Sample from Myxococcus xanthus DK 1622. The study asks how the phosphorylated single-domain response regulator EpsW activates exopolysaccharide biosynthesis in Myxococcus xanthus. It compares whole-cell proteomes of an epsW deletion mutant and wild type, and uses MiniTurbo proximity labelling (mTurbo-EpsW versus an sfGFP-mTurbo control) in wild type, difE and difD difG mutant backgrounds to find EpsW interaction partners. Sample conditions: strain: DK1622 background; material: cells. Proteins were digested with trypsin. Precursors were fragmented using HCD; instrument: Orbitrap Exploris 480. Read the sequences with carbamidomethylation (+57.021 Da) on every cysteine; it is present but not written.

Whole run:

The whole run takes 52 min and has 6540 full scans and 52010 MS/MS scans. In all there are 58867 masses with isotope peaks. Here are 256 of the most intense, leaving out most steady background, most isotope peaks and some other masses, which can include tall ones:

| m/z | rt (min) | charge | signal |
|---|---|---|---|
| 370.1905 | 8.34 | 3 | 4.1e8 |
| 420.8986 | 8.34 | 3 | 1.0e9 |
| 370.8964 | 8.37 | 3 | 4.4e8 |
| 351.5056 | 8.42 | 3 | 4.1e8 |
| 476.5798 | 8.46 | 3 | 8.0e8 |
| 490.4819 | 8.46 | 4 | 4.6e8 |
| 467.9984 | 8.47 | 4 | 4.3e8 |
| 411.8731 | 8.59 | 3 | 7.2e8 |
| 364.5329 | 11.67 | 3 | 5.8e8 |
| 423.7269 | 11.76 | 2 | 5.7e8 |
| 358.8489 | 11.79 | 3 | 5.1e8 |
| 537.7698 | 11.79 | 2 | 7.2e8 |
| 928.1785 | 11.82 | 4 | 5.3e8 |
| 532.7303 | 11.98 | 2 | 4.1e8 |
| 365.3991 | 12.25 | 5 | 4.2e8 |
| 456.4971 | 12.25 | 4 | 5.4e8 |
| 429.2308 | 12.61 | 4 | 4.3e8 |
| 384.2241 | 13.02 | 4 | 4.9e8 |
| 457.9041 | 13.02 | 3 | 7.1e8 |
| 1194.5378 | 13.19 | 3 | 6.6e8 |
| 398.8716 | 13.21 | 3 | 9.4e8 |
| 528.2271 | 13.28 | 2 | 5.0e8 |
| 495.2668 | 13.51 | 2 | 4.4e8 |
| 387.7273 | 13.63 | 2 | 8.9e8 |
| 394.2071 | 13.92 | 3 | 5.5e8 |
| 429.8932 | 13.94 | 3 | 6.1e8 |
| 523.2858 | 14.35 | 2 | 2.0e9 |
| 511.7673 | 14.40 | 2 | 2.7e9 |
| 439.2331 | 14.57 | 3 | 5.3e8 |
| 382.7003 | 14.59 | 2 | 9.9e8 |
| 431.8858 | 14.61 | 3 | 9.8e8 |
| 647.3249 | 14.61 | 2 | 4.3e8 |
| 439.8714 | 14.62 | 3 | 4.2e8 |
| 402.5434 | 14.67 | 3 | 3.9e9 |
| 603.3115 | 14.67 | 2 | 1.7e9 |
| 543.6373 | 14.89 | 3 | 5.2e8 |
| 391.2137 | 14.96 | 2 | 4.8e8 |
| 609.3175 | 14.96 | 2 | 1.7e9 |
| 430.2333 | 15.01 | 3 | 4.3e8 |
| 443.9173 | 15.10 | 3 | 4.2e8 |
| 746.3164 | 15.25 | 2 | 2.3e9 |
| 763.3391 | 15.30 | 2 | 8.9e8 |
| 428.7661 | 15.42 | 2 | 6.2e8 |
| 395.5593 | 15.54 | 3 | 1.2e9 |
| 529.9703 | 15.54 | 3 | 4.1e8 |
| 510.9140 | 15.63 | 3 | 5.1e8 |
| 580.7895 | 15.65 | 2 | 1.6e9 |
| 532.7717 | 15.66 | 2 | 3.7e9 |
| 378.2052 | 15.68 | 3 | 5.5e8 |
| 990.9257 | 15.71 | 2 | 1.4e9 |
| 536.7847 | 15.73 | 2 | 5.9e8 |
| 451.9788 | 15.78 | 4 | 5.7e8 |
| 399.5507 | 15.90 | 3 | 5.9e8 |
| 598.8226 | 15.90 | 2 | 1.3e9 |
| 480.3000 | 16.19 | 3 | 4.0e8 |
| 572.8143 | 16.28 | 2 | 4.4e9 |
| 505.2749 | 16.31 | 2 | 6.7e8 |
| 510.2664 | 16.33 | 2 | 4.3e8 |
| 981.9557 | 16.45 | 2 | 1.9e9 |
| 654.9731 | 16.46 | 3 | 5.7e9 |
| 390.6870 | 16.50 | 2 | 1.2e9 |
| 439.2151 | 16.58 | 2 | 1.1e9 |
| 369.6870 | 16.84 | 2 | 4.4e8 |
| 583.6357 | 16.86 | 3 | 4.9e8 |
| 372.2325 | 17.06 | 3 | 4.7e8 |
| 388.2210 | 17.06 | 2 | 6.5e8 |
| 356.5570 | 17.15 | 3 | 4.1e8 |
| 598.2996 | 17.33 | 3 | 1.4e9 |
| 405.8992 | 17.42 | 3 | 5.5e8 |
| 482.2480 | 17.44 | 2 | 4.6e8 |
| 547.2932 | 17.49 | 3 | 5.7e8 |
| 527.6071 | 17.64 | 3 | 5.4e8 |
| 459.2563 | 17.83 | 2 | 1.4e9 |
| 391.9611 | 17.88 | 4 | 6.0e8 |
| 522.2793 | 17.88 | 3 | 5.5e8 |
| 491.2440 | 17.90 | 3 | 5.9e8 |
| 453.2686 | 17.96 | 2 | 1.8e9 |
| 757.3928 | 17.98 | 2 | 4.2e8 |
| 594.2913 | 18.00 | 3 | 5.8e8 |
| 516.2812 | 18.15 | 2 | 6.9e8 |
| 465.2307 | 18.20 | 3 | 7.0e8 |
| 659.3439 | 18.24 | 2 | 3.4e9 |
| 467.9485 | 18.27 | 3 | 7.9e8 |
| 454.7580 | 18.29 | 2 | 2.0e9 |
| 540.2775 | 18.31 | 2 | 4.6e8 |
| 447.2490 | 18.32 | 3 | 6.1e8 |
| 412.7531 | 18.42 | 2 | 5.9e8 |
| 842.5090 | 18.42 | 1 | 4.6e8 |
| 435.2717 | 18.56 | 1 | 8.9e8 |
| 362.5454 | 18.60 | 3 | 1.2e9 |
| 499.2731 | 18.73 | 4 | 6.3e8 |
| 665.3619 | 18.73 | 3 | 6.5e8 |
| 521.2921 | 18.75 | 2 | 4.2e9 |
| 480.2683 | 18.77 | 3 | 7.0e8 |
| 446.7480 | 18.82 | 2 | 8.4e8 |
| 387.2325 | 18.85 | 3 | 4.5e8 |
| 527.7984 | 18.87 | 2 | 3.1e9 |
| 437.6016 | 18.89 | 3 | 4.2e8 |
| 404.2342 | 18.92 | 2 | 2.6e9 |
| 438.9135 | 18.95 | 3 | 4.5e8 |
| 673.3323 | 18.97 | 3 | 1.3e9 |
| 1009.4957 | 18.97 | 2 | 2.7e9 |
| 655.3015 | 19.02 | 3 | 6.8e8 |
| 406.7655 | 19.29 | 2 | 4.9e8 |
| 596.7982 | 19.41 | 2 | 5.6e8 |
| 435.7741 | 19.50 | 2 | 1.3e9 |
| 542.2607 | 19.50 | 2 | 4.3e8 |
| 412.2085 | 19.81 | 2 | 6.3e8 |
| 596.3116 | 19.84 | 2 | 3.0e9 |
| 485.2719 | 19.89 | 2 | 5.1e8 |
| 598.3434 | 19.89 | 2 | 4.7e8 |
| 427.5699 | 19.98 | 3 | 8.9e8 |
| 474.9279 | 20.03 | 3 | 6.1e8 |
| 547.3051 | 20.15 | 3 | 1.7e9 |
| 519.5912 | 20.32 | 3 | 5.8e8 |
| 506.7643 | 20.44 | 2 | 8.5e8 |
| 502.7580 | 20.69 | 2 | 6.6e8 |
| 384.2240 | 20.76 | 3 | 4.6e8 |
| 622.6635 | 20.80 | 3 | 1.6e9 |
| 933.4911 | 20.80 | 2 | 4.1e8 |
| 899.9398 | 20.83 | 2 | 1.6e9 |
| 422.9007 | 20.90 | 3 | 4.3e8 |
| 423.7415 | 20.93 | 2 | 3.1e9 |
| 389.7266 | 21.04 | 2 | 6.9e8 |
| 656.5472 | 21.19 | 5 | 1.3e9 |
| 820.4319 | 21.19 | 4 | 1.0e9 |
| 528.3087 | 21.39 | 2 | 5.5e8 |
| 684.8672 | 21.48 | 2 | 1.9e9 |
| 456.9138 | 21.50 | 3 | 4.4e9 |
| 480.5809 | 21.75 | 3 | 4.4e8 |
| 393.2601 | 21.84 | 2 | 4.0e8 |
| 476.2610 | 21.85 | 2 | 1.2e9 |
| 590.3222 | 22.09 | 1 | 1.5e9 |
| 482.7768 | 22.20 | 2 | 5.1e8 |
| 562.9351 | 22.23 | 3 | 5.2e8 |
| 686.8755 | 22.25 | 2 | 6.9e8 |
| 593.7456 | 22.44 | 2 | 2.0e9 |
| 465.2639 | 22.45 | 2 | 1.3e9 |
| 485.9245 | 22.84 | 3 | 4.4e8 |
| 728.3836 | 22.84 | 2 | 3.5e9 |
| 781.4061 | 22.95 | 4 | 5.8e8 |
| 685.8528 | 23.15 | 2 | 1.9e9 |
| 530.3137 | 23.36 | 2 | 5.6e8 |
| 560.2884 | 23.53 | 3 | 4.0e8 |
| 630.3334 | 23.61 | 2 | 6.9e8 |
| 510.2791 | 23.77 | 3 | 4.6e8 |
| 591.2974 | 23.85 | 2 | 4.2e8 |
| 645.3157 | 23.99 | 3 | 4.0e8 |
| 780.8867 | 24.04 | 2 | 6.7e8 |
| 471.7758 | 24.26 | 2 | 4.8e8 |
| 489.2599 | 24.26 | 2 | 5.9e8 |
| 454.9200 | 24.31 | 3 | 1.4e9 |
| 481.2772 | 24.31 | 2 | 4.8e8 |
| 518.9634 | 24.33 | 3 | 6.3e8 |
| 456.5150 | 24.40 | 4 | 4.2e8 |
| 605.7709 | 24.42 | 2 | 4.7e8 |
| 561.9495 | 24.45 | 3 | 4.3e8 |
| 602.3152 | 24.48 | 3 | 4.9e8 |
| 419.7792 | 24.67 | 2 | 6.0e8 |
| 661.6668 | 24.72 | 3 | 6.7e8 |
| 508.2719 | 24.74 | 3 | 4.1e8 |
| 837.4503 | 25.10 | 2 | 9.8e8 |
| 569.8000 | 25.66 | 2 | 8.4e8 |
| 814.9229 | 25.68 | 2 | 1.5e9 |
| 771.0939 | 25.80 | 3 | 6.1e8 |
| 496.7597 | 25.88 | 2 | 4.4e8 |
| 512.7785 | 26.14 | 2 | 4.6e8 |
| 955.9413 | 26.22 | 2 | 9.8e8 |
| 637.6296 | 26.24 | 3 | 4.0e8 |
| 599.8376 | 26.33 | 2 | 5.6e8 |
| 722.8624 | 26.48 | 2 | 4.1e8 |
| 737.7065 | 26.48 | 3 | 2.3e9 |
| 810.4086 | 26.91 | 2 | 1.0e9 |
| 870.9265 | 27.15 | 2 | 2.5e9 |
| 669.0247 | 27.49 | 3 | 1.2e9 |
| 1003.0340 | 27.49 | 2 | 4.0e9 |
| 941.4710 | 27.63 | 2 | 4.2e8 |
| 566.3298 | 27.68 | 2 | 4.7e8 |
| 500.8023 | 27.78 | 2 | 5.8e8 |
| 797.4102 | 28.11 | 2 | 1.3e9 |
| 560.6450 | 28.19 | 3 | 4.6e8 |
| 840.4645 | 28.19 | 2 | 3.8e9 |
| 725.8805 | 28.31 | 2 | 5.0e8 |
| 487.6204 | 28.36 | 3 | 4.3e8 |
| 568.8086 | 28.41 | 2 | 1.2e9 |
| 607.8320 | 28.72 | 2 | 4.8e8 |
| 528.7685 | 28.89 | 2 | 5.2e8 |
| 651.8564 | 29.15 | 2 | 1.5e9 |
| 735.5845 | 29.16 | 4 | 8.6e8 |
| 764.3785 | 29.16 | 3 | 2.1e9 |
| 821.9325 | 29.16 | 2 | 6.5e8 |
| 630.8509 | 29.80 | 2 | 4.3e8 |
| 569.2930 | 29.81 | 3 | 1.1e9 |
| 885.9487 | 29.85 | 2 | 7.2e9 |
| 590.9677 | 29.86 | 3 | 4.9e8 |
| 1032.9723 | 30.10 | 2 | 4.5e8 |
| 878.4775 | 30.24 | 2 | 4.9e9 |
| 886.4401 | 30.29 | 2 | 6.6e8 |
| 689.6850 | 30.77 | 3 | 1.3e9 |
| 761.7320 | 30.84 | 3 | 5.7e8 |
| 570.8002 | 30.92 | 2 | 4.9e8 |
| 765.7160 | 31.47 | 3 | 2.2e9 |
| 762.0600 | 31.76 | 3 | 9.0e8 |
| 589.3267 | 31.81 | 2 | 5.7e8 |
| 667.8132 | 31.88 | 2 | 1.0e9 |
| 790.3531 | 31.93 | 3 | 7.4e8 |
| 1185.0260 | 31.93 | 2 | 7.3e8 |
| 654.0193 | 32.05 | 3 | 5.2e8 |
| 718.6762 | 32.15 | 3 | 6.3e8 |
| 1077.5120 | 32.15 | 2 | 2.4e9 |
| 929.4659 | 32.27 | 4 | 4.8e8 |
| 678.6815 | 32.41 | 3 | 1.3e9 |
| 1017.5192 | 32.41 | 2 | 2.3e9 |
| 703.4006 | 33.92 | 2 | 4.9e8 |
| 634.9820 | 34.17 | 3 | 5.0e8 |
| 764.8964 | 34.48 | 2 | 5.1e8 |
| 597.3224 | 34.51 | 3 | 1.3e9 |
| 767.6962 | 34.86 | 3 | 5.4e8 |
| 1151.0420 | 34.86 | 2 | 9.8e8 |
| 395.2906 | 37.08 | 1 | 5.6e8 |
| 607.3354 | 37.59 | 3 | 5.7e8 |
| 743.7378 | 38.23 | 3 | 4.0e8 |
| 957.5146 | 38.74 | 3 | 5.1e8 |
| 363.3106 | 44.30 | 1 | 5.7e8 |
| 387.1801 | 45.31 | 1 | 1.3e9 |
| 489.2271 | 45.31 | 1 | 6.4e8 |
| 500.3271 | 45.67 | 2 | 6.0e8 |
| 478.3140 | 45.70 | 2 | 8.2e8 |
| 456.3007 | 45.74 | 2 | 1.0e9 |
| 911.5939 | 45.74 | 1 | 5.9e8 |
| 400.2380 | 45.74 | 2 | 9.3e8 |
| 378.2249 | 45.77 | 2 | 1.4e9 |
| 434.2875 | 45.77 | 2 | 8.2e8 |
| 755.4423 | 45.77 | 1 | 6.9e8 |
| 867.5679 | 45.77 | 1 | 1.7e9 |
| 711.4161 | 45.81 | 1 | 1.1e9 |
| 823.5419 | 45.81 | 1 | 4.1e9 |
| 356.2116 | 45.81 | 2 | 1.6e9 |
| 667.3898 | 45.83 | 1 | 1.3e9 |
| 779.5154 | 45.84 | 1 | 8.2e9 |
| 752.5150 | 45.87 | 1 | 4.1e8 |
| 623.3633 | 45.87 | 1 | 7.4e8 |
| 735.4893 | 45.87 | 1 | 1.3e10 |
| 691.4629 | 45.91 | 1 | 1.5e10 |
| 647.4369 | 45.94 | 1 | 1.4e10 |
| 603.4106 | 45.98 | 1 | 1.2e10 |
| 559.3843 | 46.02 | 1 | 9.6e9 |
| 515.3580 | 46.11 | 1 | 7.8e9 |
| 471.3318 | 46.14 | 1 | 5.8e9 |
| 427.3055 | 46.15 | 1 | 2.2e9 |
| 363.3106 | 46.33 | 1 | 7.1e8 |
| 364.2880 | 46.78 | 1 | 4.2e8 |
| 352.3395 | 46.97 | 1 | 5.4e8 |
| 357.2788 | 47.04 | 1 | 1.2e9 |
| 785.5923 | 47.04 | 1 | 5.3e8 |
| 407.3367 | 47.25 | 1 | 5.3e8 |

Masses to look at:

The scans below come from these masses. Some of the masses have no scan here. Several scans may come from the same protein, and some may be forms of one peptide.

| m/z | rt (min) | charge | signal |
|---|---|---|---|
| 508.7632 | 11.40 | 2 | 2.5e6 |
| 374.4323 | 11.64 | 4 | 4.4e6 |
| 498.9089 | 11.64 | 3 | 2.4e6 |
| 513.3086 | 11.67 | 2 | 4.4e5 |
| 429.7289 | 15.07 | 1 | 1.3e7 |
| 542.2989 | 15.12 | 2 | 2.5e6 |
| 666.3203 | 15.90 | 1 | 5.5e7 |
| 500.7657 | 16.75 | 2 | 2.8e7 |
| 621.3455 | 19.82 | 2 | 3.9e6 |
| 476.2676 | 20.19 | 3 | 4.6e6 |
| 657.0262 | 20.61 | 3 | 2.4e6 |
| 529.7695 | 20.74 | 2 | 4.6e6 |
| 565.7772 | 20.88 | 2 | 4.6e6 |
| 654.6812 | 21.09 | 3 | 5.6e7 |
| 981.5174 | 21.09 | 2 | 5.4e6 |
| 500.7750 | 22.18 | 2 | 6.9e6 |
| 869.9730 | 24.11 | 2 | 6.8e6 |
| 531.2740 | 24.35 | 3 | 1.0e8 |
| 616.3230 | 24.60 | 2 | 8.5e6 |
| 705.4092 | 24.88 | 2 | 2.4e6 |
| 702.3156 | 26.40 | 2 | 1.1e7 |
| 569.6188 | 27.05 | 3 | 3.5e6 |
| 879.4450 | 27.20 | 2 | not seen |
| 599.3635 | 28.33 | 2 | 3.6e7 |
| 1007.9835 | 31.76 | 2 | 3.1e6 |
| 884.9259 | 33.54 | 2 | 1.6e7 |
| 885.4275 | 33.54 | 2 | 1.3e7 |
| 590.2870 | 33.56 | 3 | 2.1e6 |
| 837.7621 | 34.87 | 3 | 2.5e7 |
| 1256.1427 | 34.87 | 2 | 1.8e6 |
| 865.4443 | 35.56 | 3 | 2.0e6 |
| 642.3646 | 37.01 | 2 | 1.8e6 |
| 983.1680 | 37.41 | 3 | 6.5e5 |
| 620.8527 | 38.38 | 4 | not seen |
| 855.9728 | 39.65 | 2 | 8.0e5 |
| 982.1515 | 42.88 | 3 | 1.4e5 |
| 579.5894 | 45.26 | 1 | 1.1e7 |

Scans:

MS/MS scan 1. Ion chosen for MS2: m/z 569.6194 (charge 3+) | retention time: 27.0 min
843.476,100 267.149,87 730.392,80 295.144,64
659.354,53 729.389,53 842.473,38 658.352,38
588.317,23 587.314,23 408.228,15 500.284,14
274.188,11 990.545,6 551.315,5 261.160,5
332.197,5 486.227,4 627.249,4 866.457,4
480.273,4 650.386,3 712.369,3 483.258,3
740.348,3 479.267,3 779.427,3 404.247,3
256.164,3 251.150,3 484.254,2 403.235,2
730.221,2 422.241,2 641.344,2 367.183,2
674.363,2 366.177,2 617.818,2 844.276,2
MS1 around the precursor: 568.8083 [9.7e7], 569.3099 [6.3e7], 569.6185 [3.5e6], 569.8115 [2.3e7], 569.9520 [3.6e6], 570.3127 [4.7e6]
Peak assignments: 551.315 -> y5; 627.249 -> b5; 866.457 -> y8; 650.386 -> y6; 740.348 -> b6; 779.427 -> y7; 404.247 -> y4; 251.150 -> b2; 484.254 -> y9++
What it could be:
1) IHSECLTSEVFGSLK (90%)
Protein: GTP cyclohydrolase-2 (ribA, Q1D4N5)
Further peaks fit a co-eluting peptide: FFLAASPEVR (2+), giving 274.188 -> y2; 295.144 -> b2; 408.228 -> b3; 500.284 -> y4; 587.314 -> y5; 658.352 -> y6; 729.389 -> y7; 842.473 -> y8

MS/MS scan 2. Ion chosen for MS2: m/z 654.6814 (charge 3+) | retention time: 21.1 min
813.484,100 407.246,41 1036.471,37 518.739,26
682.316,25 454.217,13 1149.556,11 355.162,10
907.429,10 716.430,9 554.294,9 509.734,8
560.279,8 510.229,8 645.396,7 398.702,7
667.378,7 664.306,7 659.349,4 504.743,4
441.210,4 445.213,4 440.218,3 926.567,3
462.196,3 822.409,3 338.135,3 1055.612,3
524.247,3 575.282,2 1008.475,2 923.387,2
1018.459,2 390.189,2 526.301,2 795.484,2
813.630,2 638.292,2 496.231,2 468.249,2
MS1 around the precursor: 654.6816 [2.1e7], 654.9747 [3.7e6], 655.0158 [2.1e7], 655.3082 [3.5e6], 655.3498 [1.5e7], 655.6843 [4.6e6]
Peak assignments: 813.484 -> y8; 407.246 -> y8++; 1036.471 -> b10; 518.739 -> b10++; 682.316 -> b7; 454.217 -> b9++; 1149.556 -> b11; 355.162 -> internal-PQE; 907.429 -> b9; 716.430 -> y7; 554.294 -> internal-PAGSQL; 509.734 -> b10-H2O++; 510.229 -> b10-NH3++; 645.396 -> y6; 664.306 -> b7-H2O; 441.210 -> internal-PAGSQ; 445.213 -> b9-H2O++; 926.567 -> y9; 1055.612 -> y10; 524.247 -> b5; 575.282 -> b11++; 1008.475 -> a10; 1018.459 -> b10-H2O; 390.189 -> b8++; 468.249 -> internal-PQEI
What it could be:
1) LSAHDGTPQEIPAGSQLIK (90%)
Protein: Non-ribosomal peptide synthetase (MXAN_4296, Q1D4F2)

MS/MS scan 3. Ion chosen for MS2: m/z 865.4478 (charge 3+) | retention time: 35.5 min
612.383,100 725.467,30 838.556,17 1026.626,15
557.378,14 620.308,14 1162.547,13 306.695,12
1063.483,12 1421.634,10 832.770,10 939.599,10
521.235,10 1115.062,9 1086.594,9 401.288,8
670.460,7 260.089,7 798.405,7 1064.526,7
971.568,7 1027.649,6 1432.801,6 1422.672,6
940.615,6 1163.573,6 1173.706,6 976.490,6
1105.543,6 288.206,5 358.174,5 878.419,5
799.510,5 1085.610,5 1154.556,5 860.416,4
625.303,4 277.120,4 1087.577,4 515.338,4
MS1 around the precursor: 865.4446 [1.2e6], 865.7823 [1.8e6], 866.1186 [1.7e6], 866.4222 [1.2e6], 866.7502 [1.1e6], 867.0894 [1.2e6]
Peak assignments: 612.383 -> y6; 725.467 -> y7; 838.556 -> y8; 1026.626 -> y10; 620.308 -> b6; 1162.547 -> b13; 306.695 -> y6++; 1063.483 -> b12; 1421.634 -> b16; 939.599 -> y9; 521.235 -> b5; 260.089 -> internal-SGD; 1432.801 -> y14; 1173.706 -> y11; 288.206 -> y2; 358.174 -> b4; 515.338 -> y5
What it could be:
1) TGAQYVGNSGGAVSGDFSTLIPGAVLR (99%)
Protein: Adventurous gliding motility protein CglE (MXAN_4866, Q1D2U9)

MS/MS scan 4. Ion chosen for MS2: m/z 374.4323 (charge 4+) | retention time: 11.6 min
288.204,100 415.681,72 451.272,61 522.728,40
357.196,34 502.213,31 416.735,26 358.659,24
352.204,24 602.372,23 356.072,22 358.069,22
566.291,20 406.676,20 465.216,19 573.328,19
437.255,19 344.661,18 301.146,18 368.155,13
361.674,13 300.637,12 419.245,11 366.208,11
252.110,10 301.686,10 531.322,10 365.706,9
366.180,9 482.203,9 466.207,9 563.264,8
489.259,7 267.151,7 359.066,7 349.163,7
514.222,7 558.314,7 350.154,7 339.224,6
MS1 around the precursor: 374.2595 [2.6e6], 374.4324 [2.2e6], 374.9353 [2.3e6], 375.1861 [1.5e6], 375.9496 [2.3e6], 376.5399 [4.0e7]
Peak assignments: 288.204 -> y2; 415.681 -> b7++; 451.272 -> y3; 522.728 -> b9++; 358.659 -> b6++; 566.291 -> y4; 406.676 -> b7-H2O++; 465.216 -> b8++; 368.155 -> b3; 252.110 -> internal-HN; 482.203 -> b4; 466.207 -> internal-HNVD; 349.163 -> internal-HNP; 514.222 -> b9-NH3++
What it could be:
1) TEHNPHNVDYLR (99%)
Protein: GTP cyclohydrolase-2 (ribA, Q1D4N5)

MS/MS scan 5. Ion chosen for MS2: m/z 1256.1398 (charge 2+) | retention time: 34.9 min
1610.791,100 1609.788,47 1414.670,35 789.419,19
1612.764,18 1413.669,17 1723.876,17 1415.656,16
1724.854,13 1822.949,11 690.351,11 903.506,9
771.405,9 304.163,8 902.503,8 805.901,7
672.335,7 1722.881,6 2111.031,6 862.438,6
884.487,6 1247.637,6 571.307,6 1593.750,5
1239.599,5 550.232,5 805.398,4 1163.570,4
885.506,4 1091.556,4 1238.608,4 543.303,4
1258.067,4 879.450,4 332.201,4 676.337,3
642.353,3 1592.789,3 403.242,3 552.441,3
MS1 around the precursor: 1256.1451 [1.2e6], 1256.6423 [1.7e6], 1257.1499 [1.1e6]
Peak assignments: 1609.788 -> y14; 789.419 -> b8; 1413.669 -> y12; 690.351 -> b7; 903.506 -> b9 isotope; 771.405 -> b8-H2O; 304.163 -> y2; 902.503 -> b9; 805.901 -> y14++ isotope; 672.335 -> b7-H2O; 1722.881 -> y15; 884.487 -> b9-H2O; 1247.637 -> prec-NH3++; 550.232 -> y4; 805.398 -> y14++; 332.201 -> b3
What it could be:
1) FALAGTEVIPVPGNHMTLIMDER (90%)
Protein: Non-ribosomal peptide synthetase (MXAN_4296, Q1D4F2)

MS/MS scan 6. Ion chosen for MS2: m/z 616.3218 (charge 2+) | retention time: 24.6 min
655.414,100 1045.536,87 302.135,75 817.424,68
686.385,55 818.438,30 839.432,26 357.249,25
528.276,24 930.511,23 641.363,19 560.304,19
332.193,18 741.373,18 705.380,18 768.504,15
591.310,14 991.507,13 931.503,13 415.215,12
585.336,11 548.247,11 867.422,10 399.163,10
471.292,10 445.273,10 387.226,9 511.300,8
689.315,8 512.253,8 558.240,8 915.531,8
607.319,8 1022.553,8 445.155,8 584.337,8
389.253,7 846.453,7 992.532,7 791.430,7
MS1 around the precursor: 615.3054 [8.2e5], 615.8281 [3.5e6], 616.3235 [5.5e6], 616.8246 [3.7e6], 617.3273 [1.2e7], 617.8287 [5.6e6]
Peak assignments: 1045.536 -> y9; 302.135 -> b3; 817.424 -> y7; 686.385 -> y6; 357.249 -> y3; 930.511 -> y8; 415.215 -> b4; 585.336 -> y5; 471.292 -> y4; 387.226 -> a4; 607.319 -> prec-H2O++
What it could be:
1) SVDLMTNNPLK (99%)
Protein: GTP cyclohydrolase-2 (ribA, Q1D4N5)

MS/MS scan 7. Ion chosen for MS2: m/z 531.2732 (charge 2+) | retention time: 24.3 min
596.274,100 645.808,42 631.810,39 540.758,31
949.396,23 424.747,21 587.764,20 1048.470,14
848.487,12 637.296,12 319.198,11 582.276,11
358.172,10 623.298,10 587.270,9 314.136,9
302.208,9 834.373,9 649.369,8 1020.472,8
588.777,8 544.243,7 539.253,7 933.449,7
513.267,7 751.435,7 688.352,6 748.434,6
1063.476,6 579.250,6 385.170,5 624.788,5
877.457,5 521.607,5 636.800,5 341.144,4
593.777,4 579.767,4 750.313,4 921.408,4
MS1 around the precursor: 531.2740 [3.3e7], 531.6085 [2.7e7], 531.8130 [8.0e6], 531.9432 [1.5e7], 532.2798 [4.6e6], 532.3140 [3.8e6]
Peak assignments: no assignments
What it could be: unidentified

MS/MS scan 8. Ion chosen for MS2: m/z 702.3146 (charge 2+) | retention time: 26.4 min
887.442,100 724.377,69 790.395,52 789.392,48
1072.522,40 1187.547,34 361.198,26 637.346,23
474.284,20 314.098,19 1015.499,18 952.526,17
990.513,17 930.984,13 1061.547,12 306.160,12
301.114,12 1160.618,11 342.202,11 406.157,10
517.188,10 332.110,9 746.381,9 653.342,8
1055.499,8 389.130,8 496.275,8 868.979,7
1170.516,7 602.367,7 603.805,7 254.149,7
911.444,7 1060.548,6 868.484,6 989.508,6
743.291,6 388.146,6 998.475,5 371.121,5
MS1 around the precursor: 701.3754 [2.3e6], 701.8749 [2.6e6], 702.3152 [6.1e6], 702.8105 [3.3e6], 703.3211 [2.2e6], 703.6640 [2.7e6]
Peak assignments: 887.442 -> y6; 724.377 -> y5; 1072.522 -> y8; 1187.547 -> y9; 361.198 -> y2; 637.346 -> y4; 474.284 -> y3; 314.098 -> b3-H2O; 1015.499 -> y7; 301.114 -> internal-DGQ; 517.188 -> b5; 332.110 -> b3; 1055.499 -> y8-NH3; 389.130 -> b4; 1170.516 -> y9-NH3; 998.475 -> y7-NH3; 371.121 -> b4-H2O
What it could be:
1) DTDGQYSYLWR (99%)
Protein: Non-ribosomal peptide synthetase (MXAN_4296, Q1D4F2)
Further peaks fit a co-eluting peptide: IEVATVPTVADMR (2+), giving 306.160 -> y2; 342.202 -> b3; 789.392 -> y7; 989.508 -> y9; 1060.548 -> y10

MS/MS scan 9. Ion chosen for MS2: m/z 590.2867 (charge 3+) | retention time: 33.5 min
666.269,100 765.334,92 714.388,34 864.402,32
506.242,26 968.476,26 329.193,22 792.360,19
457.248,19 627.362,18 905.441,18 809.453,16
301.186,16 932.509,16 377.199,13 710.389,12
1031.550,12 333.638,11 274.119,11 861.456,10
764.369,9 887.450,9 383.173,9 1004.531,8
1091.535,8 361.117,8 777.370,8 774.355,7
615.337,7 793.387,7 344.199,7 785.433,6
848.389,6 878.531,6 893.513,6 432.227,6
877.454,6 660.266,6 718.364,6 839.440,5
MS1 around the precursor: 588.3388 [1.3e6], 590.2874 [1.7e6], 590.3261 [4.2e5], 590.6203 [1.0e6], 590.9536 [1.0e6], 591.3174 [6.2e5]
Peak assignments: 666.269 -> y5; 765.334 -> y6; 864.402 -> y7; 506.242 -> y4; 792.360 -> b8; 905.441 -> b9; 377.199 -> y3; 333.638 -> y5++; 274.119 -> internal-WS; 764.369 -> y13++; 887.450 -> b9-H2O; 383.173 -> y6++; 1004.531 -> b10; 1091.535 -> y10; 774.355 -> b8-H2O; 877.454 -> a9
What it could be:
1) IAGWSYGGLVVCEMAR (99%)
Protein: Non-ribosomal peptide synthetase (MXAN_4296, Q1D4F2)

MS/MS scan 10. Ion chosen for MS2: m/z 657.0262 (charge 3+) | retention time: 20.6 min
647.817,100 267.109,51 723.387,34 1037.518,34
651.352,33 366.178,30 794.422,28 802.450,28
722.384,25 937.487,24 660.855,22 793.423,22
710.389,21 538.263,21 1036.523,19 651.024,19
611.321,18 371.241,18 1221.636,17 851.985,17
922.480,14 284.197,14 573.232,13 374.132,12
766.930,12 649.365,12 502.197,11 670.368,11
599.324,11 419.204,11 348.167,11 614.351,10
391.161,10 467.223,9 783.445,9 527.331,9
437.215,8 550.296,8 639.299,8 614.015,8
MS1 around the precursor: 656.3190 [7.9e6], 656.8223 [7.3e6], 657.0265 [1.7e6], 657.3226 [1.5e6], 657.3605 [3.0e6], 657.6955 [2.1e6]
Peak assignments: 267.109 -> b2; 651.352 -> prec-NH3+++; 366.178 -> b3; 802.450 -> y16++; 937.487 -> y9; 660.855 -> y13++; 710.389 -> y14++; 651.024 -> prec-H2O+++; 611.321 -> y12++; 371.241 -> y3; 1221.636 -> y12; 851.985 -> y17++; 284.197 -> internal-VAL; 766.930 -> y15++; 649.365 -> b6; 419.204 -> b4-H2O; 348.167 -> b3-H2O; 614.351 -> y18+++ isotope; 527.331 -> y5; 437.215 -> b4; 550.296 -> b5; 614.015 -> y18+++
What it could be:
1) EHVALVVGQVSGHEGVPVR (99%)
Protein: GTP cyclohydrolase-2 (ribA, Q1D4N5)
Further peaks fit a co-eluting peptide: QFDQAALAYER (2+), giving 391.161 -> b3; 467.223 -> y3; 538.263 -> y4; 722.384 -> y6; 793.423 -> y7

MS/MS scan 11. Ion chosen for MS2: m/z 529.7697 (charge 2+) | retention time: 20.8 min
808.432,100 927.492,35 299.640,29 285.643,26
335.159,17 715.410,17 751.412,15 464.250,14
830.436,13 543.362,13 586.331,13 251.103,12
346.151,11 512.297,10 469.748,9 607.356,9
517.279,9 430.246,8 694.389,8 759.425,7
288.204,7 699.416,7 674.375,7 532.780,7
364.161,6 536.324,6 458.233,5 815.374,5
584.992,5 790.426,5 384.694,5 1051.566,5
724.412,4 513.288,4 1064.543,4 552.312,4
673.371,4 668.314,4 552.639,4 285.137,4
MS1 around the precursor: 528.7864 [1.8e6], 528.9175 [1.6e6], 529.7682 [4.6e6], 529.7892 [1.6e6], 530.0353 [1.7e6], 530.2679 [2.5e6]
Peak assignments: 808.432 -> y8; 751.412 -> y7; 251.103 -> b2; 607.356 -> y5; 694.389 -> y6; 536.324 -> y4; 790.426 -> y8-H2O
What it could be:
1) SYGGSATLFR (90%)
Protein: Non-ribosomal peptide synthetase (MXAN_4296, Q1D4F2)

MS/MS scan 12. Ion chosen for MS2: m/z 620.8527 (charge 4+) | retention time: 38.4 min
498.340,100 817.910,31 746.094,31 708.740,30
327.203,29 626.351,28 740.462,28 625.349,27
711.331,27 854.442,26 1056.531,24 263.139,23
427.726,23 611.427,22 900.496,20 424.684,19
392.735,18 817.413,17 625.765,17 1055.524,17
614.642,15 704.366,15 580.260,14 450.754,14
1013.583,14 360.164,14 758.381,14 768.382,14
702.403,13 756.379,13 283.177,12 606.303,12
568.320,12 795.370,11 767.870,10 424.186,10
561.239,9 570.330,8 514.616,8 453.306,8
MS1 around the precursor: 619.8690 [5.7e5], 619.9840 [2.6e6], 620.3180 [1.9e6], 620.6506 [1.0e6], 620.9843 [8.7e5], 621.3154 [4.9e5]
Peak assignments: no assignments
What it could be: none found

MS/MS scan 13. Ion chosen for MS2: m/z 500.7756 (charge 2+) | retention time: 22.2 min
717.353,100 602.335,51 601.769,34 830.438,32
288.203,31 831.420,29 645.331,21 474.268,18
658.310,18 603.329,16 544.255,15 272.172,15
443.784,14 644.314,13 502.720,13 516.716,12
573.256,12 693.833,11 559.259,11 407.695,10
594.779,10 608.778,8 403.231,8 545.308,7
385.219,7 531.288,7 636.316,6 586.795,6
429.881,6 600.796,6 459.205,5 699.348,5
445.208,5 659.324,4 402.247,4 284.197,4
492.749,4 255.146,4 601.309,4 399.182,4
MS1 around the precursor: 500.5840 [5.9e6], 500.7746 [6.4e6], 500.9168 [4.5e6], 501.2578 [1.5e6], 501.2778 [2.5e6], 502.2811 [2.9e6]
Peak assignments: 717.353 -> y7; 602.335 -> y6; 830.438 -> y8; 474.268 -> y4; 403.231 -> y3; 545.308 -> y5; 385.219 -> y3-H2O; 699.348 -> y7-H2O; 284.197 -> b3
What it could be:
1) GLIDGAALDR (99%)
Protein: Non-ribosomal peptide synthetase (MXAN_4296, Q1D4F2)

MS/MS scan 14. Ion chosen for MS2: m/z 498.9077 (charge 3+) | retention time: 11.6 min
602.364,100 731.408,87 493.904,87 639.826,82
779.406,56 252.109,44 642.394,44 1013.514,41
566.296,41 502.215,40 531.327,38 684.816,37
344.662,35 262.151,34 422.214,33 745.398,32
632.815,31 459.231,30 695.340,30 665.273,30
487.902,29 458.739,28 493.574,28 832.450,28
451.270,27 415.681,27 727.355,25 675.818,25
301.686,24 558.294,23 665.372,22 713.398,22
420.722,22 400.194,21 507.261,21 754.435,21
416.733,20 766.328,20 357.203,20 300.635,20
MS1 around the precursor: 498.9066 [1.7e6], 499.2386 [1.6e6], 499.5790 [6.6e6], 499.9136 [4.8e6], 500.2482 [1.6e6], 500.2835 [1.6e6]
Same neutral mass as scan 4, at another charge and at about the same time. Recurring here: that scan's b7++, y3 and y4.
Peak assignments: 779.406 -> y6; 1013.514 -> y8; 566.296 -> y4; 422.214 -> y10+++; 632.815 -> y10++; 458.739 -> y7++; 451.270 -> y3; 415.681 -> b7++; 665.372 -> y5; 507.261 -> y8++
What it could be:
1) TEHNPHNVDYLR (99%)
Protein: GTP cyclohydrolase-2 (ribA, Q1D4N5)
Further peaks fit a co-eluting peptide: KEEDYTEADRLK (3+), giving 502.215 -> b4; 531.327 -> y4; 602.364 -> y5; 731.408 -> y6; 766.328 -> b6; 832.450 -> y7

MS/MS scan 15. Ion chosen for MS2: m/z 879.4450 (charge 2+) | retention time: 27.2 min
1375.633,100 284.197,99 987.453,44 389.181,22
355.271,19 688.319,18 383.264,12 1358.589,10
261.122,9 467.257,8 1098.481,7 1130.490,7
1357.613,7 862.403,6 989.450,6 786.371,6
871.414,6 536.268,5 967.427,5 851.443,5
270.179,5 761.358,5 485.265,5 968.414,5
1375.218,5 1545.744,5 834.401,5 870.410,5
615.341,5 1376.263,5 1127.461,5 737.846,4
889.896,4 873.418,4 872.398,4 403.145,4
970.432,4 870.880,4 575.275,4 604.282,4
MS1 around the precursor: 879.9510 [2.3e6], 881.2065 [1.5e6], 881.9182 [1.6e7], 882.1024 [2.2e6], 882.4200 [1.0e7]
Peak assignments: 1375.633 -> y12; 284.197 -> b3; 987.453 -> y9; 389.181 -> internal-PYQ; 355.271 -> a4; 688.319 -> y12++; 383.264 -> b4; 1358.589 -> y12-NH3; 261.122 -> internal-PY; 1098.481 -> y10-NH3; 1357.613 -> y12-H2O; 270.179 -> internal-VAV; 761.358 -> y7; 1545.744 -> y14; 737.846 -> y13++; 872.398 -> y8-H2O; 970.432 -> y9-NH3
What it could be:
1) IVAVPYQPEASGHYNL (90%)
Protein: Regulator of nucleoside diphosphate kinase (rnk, Q1D5H4)

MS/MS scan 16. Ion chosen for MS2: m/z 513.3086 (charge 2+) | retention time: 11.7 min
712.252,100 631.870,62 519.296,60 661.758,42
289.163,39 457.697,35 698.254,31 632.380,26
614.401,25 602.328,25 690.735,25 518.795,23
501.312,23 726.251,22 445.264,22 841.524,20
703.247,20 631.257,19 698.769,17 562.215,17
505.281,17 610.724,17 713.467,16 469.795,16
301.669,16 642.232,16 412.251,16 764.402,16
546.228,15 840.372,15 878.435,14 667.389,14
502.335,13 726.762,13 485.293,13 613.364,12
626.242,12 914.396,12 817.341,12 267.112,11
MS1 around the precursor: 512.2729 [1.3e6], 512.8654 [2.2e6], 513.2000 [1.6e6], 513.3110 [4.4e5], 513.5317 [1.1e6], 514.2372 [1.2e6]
Peak assignments: 614.401 -> y5; 501.312 -> y4; 841.524 -> y7; 713.467 -> y6; 469.795 -> y8++
What it could be:
1) SPQVLPTRK (90%)
Protein: GTP cyclohydrolase-2 (ribA, Q1D4N5)

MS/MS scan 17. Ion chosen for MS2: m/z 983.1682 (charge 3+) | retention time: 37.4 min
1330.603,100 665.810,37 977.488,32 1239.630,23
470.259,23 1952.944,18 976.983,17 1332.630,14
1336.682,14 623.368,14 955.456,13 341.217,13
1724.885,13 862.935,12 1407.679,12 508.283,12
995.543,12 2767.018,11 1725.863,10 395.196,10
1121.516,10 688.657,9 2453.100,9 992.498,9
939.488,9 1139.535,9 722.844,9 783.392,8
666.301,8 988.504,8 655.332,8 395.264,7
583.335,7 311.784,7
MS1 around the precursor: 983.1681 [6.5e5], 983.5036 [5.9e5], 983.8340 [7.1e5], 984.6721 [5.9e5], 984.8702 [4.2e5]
Peak assignments: 1330.603 -> y11; 665.810 -> y11++; 977.488 -> prec-NH3+++; 1239.630 -> y22++; 470.259 -> b4; 1952.944 -> y17; 976.983 -> y17++; 341.217 -> b3; 1724.885 -> y15; 862.935 -> y15++; 995.543 -> b9; 395.264 -> internal-PALI
What it could be:
1) VQIEPDVTLPMPALIPDDYVSDVHQR (60%)
2) another sequence or form (40%)
Protein: Transcription-repair-coupling factor (mfd, O52236), if the peptide is right

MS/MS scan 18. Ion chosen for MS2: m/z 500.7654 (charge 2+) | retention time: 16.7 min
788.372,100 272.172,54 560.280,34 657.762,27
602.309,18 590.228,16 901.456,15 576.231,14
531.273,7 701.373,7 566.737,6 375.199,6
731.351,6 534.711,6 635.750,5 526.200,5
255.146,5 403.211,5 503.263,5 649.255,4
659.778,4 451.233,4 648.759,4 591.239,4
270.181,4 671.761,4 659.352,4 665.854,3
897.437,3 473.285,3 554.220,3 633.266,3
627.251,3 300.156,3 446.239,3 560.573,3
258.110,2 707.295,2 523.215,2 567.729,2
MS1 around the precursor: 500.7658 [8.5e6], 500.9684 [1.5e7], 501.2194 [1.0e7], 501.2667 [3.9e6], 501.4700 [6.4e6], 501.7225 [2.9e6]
Peak assignments: 788.372 -> y7; 272.172 -> y2; 602.309 -> y5; 901.456 -> y8; 531.273 -> y4; 731.351 -> y6; 255.146 -> y2-NH3; 403.211 -> y3; 451.233 -> y8++; 270.181 -> b3; 300.156 -> internal-LGE; 258.110 -> internal-GEA
What it could be:
1) VLGEAQMPR (99%)
Protein: Non-ribosomal peptide synthetase (MXAN_4296, Q1D4F2)

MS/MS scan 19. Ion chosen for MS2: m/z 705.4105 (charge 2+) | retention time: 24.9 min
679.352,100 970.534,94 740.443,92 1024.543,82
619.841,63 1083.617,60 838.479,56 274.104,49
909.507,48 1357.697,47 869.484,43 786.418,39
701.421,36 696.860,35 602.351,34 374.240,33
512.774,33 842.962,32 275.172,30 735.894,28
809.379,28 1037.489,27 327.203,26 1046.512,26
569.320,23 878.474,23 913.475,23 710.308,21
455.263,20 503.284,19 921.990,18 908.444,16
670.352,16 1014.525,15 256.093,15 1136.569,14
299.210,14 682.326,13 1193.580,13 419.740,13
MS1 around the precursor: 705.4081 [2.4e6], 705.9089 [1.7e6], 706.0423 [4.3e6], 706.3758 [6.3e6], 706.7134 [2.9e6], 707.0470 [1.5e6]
Peak assignments: 970.534 -> y9; 740.443 -> y7; 1083.617 -> y10; 869.484 -> y8; 327.203 -> b4; 299.210 -> a4
What it could be:
1) AGVVLTEPVQAVAR (90%)
Protein: Threonylcarbamoyl-AMP synthase (MXAN_1545, Q1DC26)

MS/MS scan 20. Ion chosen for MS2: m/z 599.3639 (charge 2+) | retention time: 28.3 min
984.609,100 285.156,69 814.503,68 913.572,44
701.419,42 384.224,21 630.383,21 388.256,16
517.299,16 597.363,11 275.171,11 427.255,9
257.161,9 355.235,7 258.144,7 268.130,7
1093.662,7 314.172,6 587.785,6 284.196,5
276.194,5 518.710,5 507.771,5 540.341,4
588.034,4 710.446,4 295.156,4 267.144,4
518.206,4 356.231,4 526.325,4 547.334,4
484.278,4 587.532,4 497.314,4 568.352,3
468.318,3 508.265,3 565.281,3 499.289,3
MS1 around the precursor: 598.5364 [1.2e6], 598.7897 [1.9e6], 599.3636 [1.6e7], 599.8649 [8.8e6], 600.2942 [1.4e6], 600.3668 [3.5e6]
Peak assignments: 984.609 -> y9; 285.156 -> b3; 814.503 -> y7; 913.572 -> y8; 701.419 -> y6; 384.224 -> b4; 630.383 -> y5; 388.256 -> y3; 517.299 -> y4; 275.171 -> y2; 427.255 -> internal-LAIE; 257.161 -> a3; 355.235 -> internal-AVLA; 258.144 -> y2-NH3; 268.130 -> b3-NH3; 314.172 -> internal-AIE; 284.196 -> internal-AVL; 267.144 -> b3-H2O; 356.231 -> a4; 484.278 -> internal-IEIQ; 499.289 -> y4-H2O
What it could be:
1) NVAVLAIEIQK (99%)
Protein: Non-ribosomal peptide synthetase (MXAN_4296, Q1D4F2)

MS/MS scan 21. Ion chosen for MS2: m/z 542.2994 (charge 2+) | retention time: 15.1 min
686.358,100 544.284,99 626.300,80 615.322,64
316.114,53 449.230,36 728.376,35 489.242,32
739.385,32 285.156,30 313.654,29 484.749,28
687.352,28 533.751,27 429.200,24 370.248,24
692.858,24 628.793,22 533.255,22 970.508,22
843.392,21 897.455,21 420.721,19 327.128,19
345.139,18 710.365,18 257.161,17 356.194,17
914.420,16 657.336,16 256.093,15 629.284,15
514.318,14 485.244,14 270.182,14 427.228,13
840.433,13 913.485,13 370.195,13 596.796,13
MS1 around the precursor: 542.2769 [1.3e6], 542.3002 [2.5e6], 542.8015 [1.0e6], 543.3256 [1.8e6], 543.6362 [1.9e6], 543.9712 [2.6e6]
Peak assignments: 686.358 -> y7; 544.284 -> y5; 615.322 -> y6; 285.156 -> b4; 970.508 -> y11; 257.161 -> a4; 913.485 -> y10
What it could be:
1) LGGGLAAPSANR (99%)
Protein: Threonylcarbamoyl-AMP synthase (MXAN_1545, Q1DC26)

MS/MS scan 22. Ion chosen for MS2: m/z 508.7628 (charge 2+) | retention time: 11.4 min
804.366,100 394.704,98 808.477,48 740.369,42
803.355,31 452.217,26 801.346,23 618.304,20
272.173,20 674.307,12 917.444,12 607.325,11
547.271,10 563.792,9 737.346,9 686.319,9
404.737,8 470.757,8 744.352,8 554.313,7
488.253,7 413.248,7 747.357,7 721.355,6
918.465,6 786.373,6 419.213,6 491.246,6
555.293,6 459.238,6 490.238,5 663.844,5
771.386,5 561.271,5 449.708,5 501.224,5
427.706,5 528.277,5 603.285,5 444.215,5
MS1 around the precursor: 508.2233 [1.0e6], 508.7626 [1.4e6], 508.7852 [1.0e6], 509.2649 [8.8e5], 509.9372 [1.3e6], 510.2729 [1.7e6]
Against scan 18, the neutral mass is about 15.99 Da heavier. The peaks in common include scan 18's y2. Moved by the same mass: that scan's y3 to 419.213, y4 to 547.271, y5 to 618.304, y6 to 747.357, y7 to 804.366.
Peak assignments: 804.366 -> y7; 740.369 -> y7-CH4SO; 618.304 -> y5; 272.173 -> y2; 917.444 -> y8; 547.271 -> y4; 747.357 -> y6; 419.213 -> y3
What it could be:
1) VLGEAQM[Oxidation]PR (99%)
Protein: Non-ribosomal peptide synthetase (MXAN_4296, Q1D4F2)

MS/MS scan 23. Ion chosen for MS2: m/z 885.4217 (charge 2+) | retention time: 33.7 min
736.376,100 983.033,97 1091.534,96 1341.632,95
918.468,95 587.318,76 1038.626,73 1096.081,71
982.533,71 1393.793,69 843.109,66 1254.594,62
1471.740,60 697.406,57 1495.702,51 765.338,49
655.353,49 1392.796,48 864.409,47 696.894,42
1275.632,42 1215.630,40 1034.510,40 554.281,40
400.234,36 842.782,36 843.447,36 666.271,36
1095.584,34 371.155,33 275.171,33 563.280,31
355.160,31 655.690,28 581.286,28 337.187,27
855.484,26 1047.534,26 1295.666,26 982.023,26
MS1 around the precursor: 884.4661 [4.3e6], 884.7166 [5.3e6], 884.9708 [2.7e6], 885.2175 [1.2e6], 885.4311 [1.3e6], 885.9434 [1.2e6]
Peak assignments: 1091.534 -> y10; 1341.632 -> y12; 1254.594 -> y11; 765.338 -> y6; 864.409 -> y7; 1034.510 -> y9; 666.271 -> y5
What it could be:
1) IAGWSYGGLVVCEMAR at M+1 (90%)
Protein: Non-ribosomal peptide synthetase (MXAN_4296, Q1D4F2)

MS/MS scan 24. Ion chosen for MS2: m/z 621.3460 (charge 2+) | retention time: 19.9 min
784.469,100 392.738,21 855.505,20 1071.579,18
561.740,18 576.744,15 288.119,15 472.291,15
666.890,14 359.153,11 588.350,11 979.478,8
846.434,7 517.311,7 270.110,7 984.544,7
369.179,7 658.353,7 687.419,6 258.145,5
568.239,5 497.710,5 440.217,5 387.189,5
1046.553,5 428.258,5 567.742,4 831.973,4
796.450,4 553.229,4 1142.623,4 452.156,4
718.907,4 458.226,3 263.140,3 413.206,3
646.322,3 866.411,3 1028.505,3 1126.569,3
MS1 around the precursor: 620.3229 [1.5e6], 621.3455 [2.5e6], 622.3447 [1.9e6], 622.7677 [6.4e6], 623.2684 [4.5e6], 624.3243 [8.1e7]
Peak assignments: 784.469 -> y8; 392.738 -> y8++; 855.505 -> y9; 1071.579 -> y11; 288.119 -> internal-ASE; 588.350 -> y6; 517.311 -> y5; 270.110 -> internal-ASE-H2O; 984.544 -> y10; 369.179 -> b4-H2O; 687.419 -> y7; 258.145 -> b3; 440.217 -> b5-H2O; 387.189 -> b4; 428.258 -> y9++; 1142.623 -> y12; 458.226 -> b5
What it could be:
1) VASEAPVASALAR (99%)
Protein: Non-ribosomal peptide synthetase (MXAN_4296, Q1D4F2)

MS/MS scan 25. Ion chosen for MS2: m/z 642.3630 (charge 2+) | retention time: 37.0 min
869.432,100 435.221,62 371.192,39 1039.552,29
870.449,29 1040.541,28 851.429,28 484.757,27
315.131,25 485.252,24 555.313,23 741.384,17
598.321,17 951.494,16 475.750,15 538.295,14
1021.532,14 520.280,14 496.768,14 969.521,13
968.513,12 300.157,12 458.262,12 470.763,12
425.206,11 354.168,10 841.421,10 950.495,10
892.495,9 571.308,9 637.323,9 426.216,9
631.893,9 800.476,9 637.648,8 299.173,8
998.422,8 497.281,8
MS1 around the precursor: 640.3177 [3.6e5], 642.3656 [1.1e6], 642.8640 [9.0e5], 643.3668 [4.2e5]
Peak assignments: 869.432 -> b8; 371.192 -> b3; 1039.552 -> b10; 851.429 -> b8-H2O; 315.131 -> internal-GEQ; 555.313 -> b5; 741.384 -> b7; 951.494 -> b9-NH3; 538.295 -> b5-NH3; 1021.532 -> b10-H2O; 969.521 -> b9 isotope; 968.513 -> b9; 300.157 -> internal-LGE; 425.206 -> b4-NH3; 354.168 -> b3-NH3; 950.495 -> b9-H2O; 299.173 -> internal-QVA
What it could be:
1) QLEALGEQVALL (99%)
Protein: Non-ribosomal peptide synthetase (MXAN_4296, Q1D4F2)

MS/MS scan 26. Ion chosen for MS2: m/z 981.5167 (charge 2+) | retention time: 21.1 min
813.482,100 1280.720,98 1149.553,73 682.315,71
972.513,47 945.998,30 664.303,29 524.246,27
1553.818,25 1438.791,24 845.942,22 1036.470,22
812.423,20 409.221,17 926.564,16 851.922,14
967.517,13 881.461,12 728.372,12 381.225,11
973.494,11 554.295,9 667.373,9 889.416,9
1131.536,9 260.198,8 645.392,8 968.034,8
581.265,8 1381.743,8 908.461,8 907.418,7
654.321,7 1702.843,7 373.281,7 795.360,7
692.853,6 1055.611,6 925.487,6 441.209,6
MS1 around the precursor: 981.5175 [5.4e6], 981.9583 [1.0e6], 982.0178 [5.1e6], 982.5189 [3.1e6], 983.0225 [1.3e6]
The same neutral mass as scan 2, in a different charge state and at about the same time. Recurring here: that scan's b7, b9, b10, b11, y6, y8, y9 and y10.
Peak assignments: 813.482 -> y8; 1280.720 -> y12; 1149.553 -> b11; 682.315 -> b7; 972.513 -> prec-H2O++; 664.303 -> b7-H2O; 524.246 -> b5; 1553.818 -> y15; 1438.791 -> y14; 845.942 -> y16++; 1036.470 -> b10; 409.221 -> b4; 926.564 -> y9; 851.922 -> b17++; 881.461 -> y17++; 381.225 -> a4; 554.295 -> internal-PAGSQL; 889.416 -> b9-H2O; 1131.536 -> b11-H2O; 260.198 -> y2; 645.392 -> y6; 581.265 -> b6; 908.461 -> b18++; 907.418 -> b9; 654.321 -> a7; 1702.843 -> b17; 373.281 -> y3; 1055.611 -> y10; 441.209 -> internal-PAGSQ
What it could be:
1) LSAHDGTPQEIPAGSQLIK (99%)
Protein: Non-ribosomal peptide synthetase (MXAN_4296, Q1D4F2)

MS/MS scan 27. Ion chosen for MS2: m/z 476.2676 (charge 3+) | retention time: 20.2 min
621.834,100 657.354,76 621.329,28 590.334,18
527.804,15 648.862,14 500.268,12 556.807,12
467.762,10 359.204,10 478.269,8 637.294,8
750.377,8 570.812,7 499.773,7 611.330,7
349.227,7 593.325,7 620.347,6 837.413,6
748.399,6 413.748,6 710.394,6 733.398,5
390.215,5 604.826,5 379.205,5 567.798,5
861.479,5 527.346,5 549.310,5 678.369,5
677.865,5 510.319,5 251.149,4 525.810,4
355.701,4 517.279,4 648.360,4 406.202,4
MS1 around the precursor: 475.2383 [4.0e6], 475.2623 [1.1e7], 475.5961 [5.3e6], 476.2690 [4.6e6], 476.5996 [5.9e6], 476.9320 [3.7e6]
Peak assignments: 621.834 -> y11++; 657.354 -> y12++; 527.804 -> y9++; 478.269 -> y8++; 349.227 -> y6++; 593.325 -> y10++; 413.748 -> y7++; 527.346 -> y4; 510.319 -> y4-NH3
What it could be:
1) IAGMVEEGIPVRR (99%)
Protein: GTP cyclohydrolase-2 (ribA, Q1D4N5)

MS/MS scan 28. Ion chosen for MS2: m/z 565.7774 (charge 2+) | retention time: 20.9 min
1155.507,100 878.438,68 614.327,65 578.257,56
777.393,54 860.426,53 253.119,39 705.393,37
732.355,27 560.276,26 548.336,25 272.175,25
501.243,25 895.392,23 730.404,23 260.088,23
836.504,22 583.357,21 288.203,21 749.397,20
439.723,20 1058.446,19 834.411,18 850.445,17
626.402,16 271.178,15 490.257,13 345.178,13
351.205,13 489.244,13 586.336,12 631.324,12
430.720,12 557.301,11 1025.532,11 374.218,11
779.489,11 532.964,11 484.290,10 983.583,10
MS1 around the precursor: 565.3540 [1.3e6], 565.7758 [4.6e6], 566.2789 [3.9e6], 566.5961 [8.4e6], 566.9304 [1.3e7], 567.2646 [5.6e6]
Peak assignments: 878.438 -> b7; 614.327 -> b5; 777.393 -> b6; 860.426 -> b7-H2O; 253.119 -> y2; 501.243 -> b4; 749.397 -> a6; 439.723 -> b7++; 850.445 -> a7; 586.336 -> a5; 430.720 -> b7-H2O++
What it could be:
1) RSEQLYTFS (98%)
Protein: Non-ribosomal peptide synthetase (MXAN_4296, Q1D4F2)

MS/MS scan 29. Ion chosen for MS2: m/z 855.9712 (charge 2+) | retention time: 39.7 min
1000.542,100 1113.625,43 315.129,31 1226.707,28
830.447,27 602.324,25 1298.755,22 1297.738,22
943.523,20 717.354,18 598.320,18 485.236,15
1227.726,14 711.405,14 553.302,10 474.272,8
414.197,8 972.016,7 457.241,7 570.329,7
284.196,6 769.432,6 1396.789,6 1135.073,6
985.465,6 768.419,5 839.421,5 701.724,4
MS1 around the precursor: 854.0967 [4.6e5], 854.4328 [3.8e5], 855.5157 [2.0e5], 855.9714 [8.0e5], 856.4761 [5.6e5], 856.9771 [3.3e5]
Relative to scan 13, this peptide measures about 710.39 Da heavier. The peaks in common include that scan's y4, y6, y7 and y8. Moved by the same mass: scan 13's y3 to 1113.625 (y11 here).
Peak assignments: 1000.542 -> y10; 1113.625 -> y11; 315.129 -> b3; 1226.707 -> y12; 830.447 -> y8; 602.324 -> y6; 1297.738 -> y13; 943.523 -> y9; 717.354 -> y7; 598.320 -> b6; 485.236 -> b5; 711.405 -> b7; 474.272 -> y4; 414.197 -> b4; 457.241 -> y4-NH3; 570.329 -> a6; 284.196 -> internal-VAL; 768.419 -> b8
What it could be:
1) GEQVALLGLIDGAALDR (99%)
Protein: Non-ribosomal peptide synthetase (MXAN_4296, Q1D4F2)

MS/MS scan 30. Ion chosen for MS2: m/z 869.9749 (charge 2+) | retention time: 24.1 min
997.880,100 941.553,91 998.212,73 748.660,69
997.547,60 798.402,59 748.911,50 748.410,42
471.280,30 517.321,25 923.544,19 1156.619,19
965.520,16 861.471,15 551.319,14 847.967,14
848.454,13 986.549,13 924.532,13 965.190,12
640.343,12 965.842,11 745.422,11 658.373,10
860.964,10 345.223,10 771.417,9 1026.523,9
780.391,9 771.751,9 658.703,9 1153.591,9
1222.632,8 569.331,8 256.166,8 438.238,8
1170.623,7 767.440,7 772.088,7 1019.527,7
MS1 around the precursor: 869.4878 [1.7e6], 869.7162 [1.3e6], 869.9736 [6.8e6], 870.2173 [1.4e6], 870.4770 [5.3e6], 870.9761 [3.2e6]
Peak assignments: 941.553 -> y8; 798.402 -> b9; 471.280 -> y8++; 517.321 -> y4; 923.544 -> y8-H2O; 861.471 -> prec-NH3++; 551.319 -> b6-H2O; 924.532 -> y8-NH3; 860.964 -> prec-H2O++; 780.391 -> b9-H2O; 1153.591 -> y11-NH3; 1222.632 -> b13; 569.331 -> b6; 438.238 -> b5-H2O; 1170.623 -> y11
What it could be:
1) TGPVTIGGDPLVDSVRR (60%)
2) another sequence or form (40%)
Protein: Non-ribosomal peptide synthetase (MXAN_4296, Q1D4F2), if the peptide is right

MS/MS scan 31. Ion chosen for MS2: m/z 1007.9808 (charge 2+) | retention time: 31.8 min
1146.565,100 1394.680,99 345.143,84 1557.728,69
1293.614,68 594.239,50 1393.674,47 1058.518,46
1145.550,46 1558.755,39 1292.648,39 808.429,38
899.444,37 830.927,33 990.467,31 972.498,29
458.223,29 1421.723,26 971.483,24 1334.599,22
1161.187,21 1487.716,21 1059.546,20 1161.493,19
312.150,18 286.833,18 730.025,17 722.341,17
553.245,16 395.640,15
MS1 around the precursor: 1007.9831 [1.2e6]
Peak assignments: 1394.680 -> y13 isotope; 345.143 -> b3; 1393.674 -> y13; 1058.518 -> y10; 1145.550 -> y11; 1292.648 -> y12; 808.429 -> y8; 899.444 -> y16++; 458.223 -> b4; 971.483 -> y9; 722.341 -> b6
What it could be:
1) SEQLYTFSSYGGSATLFR at M+1 (99%)
Protein: Non-ribosomal peptide synthetase (MXAN_4296, Q1D4F2)

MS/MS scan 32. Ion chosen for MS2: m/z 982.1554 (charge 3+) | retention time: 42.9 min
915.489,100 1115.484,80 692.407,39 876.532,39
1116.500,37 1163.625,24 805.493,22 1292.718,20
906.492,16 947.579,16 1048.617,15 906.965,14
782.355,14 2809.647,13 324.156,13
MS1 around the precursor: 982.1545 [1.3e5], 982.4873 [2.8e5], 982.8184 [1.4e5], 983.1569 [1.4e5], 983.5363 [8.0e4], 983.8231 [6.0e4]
Peak assignments: 915.489 -> y17++; 1115.484 -> b10; 692.407 -> y6; 876.532 -> y8; 1163.625 -> y11; 805.493 -> y7; 906.492 -> y17-H2O++; 947.579 -> y9; 1048.617 -> y10; 906.965 -> y17-NH3++; 324.156 -> internal-PPE
What it could be:
1) QMPGVMDDQLPPETIEDTAALYVAALR (90%)
Protein: Non-ribosomal peptide synthetase (MXAN_4296, Q1D4F2)

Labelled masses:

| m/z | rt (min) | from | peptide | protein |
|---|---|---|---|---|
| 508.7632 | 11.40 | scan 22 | VLGEAQM[Oxidation]PR | Non-ribosomal peptide synthetase (Q1D4F2) |
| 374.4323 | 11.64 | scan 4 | TEHNPHNVDYLR | ribA |
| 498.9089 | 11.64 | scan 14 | TEHNPHNVDYLR | ribA |
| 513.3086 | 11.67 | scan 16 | SPQVLPTRK | ribA |
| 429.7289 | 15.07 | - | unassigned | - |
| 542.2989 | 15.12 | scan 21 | LGGGLAAPSANR | Threonylcarbamoyl-AMP synthase (Q1DC26) |
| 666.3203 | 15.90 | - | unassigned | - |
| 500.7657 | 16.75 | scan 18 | VLGEAQMPR | Non-ribosomal peptide synthetase (Q1D4F2) |
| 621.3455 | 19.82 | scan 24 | VASEAPVASALAR | Non-ribosomal peptide synthetase (Q1D4F2) |
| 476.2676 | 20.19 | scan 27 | IAGMVEEGIPVRR | ribA |
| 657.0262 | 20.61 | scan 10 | EHVALVVGQVSGHEGVPVR | ribA |
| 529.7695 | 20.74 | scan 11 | SYGGSATLFR | Non-ribosomal peptide synthetase (Q1D4F2) |
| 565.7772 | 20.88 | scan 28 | RSEQLYTFS | Non-ribosomal peptide synthetase (Q1D4F2) |
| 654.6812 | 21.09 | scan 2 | LSAHDGTPQEIPAGSQLIK | Non-ribosomal peptide synthetase (Q1D4F2) |
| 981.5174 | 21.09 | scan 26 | LSAHDGTPQEIPAGSQLIK | Non-ribosomal peptide synthetase (Q1D4F2) |
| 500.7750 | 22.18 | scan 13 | GLIDGAALDR | Non-ribosomal peptide synthetase (Q1D4F2) |
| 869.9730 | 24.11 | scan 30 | TGPVTIGGDPLVDSVRR (uncertain) | Non-ribosomal peptide synthetase (Q1D4F2), if the peptide is right |
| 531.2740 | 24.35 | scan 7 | unassigned | - |
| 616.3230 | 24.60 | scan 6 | SVDLMTNNPLK | ribA |
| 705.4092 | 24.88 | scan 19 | AGVVLTEPVQAVAR | Threonylcarbamoyl-AMP synthase (Q1DC26) |
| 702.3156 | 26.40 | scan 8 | DTDGQYSYLWR | Non-ribosomal peptide synthetase (Q1D4F2) |
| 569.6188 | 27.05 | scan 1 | IHSECLTSEVFGSLK | ribA |
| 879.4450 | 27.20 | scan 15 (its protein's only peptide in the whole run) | IVAVPYQPEASGHYNL | rnk (rests on one peptide) |
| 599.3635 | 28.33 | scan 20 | NVAVLAIEIQK | Non-ribosomal peptide synthetase (Q1D4F2) |
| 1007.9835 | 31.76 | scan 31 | SEQLYTFSSYGGSATLFR at M+1 | Non-ribosomal peptide synthetase (Q1D4F2) |
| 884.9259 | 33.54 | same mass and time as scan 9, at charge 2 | IAGWSYGGLVVCEMAR | Non-ribosomal peptide synthetase (Q1D4F2) |
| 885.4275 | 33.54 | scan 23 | IAGWSYGGLVVCEMAR at M+1 | Non-ribosomal peptide synthetase (Q1D4F2) |
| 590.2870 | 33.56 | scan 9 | IAGWSYGGLVVCEMAR | Non-ribosomal peptide synthetase (Q1D4F2) |
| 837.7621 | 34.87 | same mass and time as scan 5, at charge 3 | FALAGTEVIPVPGNHMTLIMDER | Non-ribosomal peptide synthetase (Q1D4F2) |
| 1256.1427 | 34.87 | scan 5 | FALAGTEVIPVPGNHMTLIMDER | Non-ribosomal peptide synthetase (Q1D4F2) |
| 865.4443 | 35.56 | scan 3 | TGAQYVGNSGGAVSGDFSTLIPGAVLR | Adventurous gliding motility protein CglE (Q1D2U9) |
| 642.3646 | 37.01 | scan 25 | QLEALGEQVALL | Non-ribosomal peptide synthetase (Q1D4F2) |
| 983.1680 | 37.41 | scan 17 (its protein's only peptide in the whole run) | VQIEPDVTLPMPALIPDDYVSDVHQR (uncertain) | mfd, if the peptide is right (rests on one peptide) |
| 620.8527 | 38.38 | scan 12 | unassigned | - |
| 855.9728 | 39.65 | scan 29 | GEQVALLGLIDGAALDR | Non-ribosomal peptide synthetase (Q1D4F2) |
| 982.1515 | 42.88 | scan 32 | QMPGVMDDQLPPETIEDTAALYVAALR | Non-ribosomal peptide synthetase (Q1D4F2) |
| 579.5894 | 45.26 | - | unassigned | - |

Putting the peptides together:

- Scans 1, 4, 6, 10, 14, 16 and 27: 6 peptides of GTP cyclohydrolase-2 (ribA, Q1D4N5). These scans cover residues 6-14, 47-80, 160-183 and 189-200 of its 224 residues.
- Scans 2, 5, 8, 9, 11, 13, 18, 20, 22, 23, 24, 25, 26, 28, 29, 31 and 32: 14 peptides of Non-ribosomal peptide synthetase (MXAN_4296, Q1D4F2). These scans cover residues 1033-1045, 1178-1204, 1214-1279, 1306-1316, 1333-1351 and 1369-1402 of its 1435 residues. Scan 30 may belong here too.
- Scans 19 and 21: 2 peptides of Threonylcarbamoyl-AMP synthase (MXAN_1545, Q1DC26). These scans cover residues 139-150 and 238-251 of its 333 residues.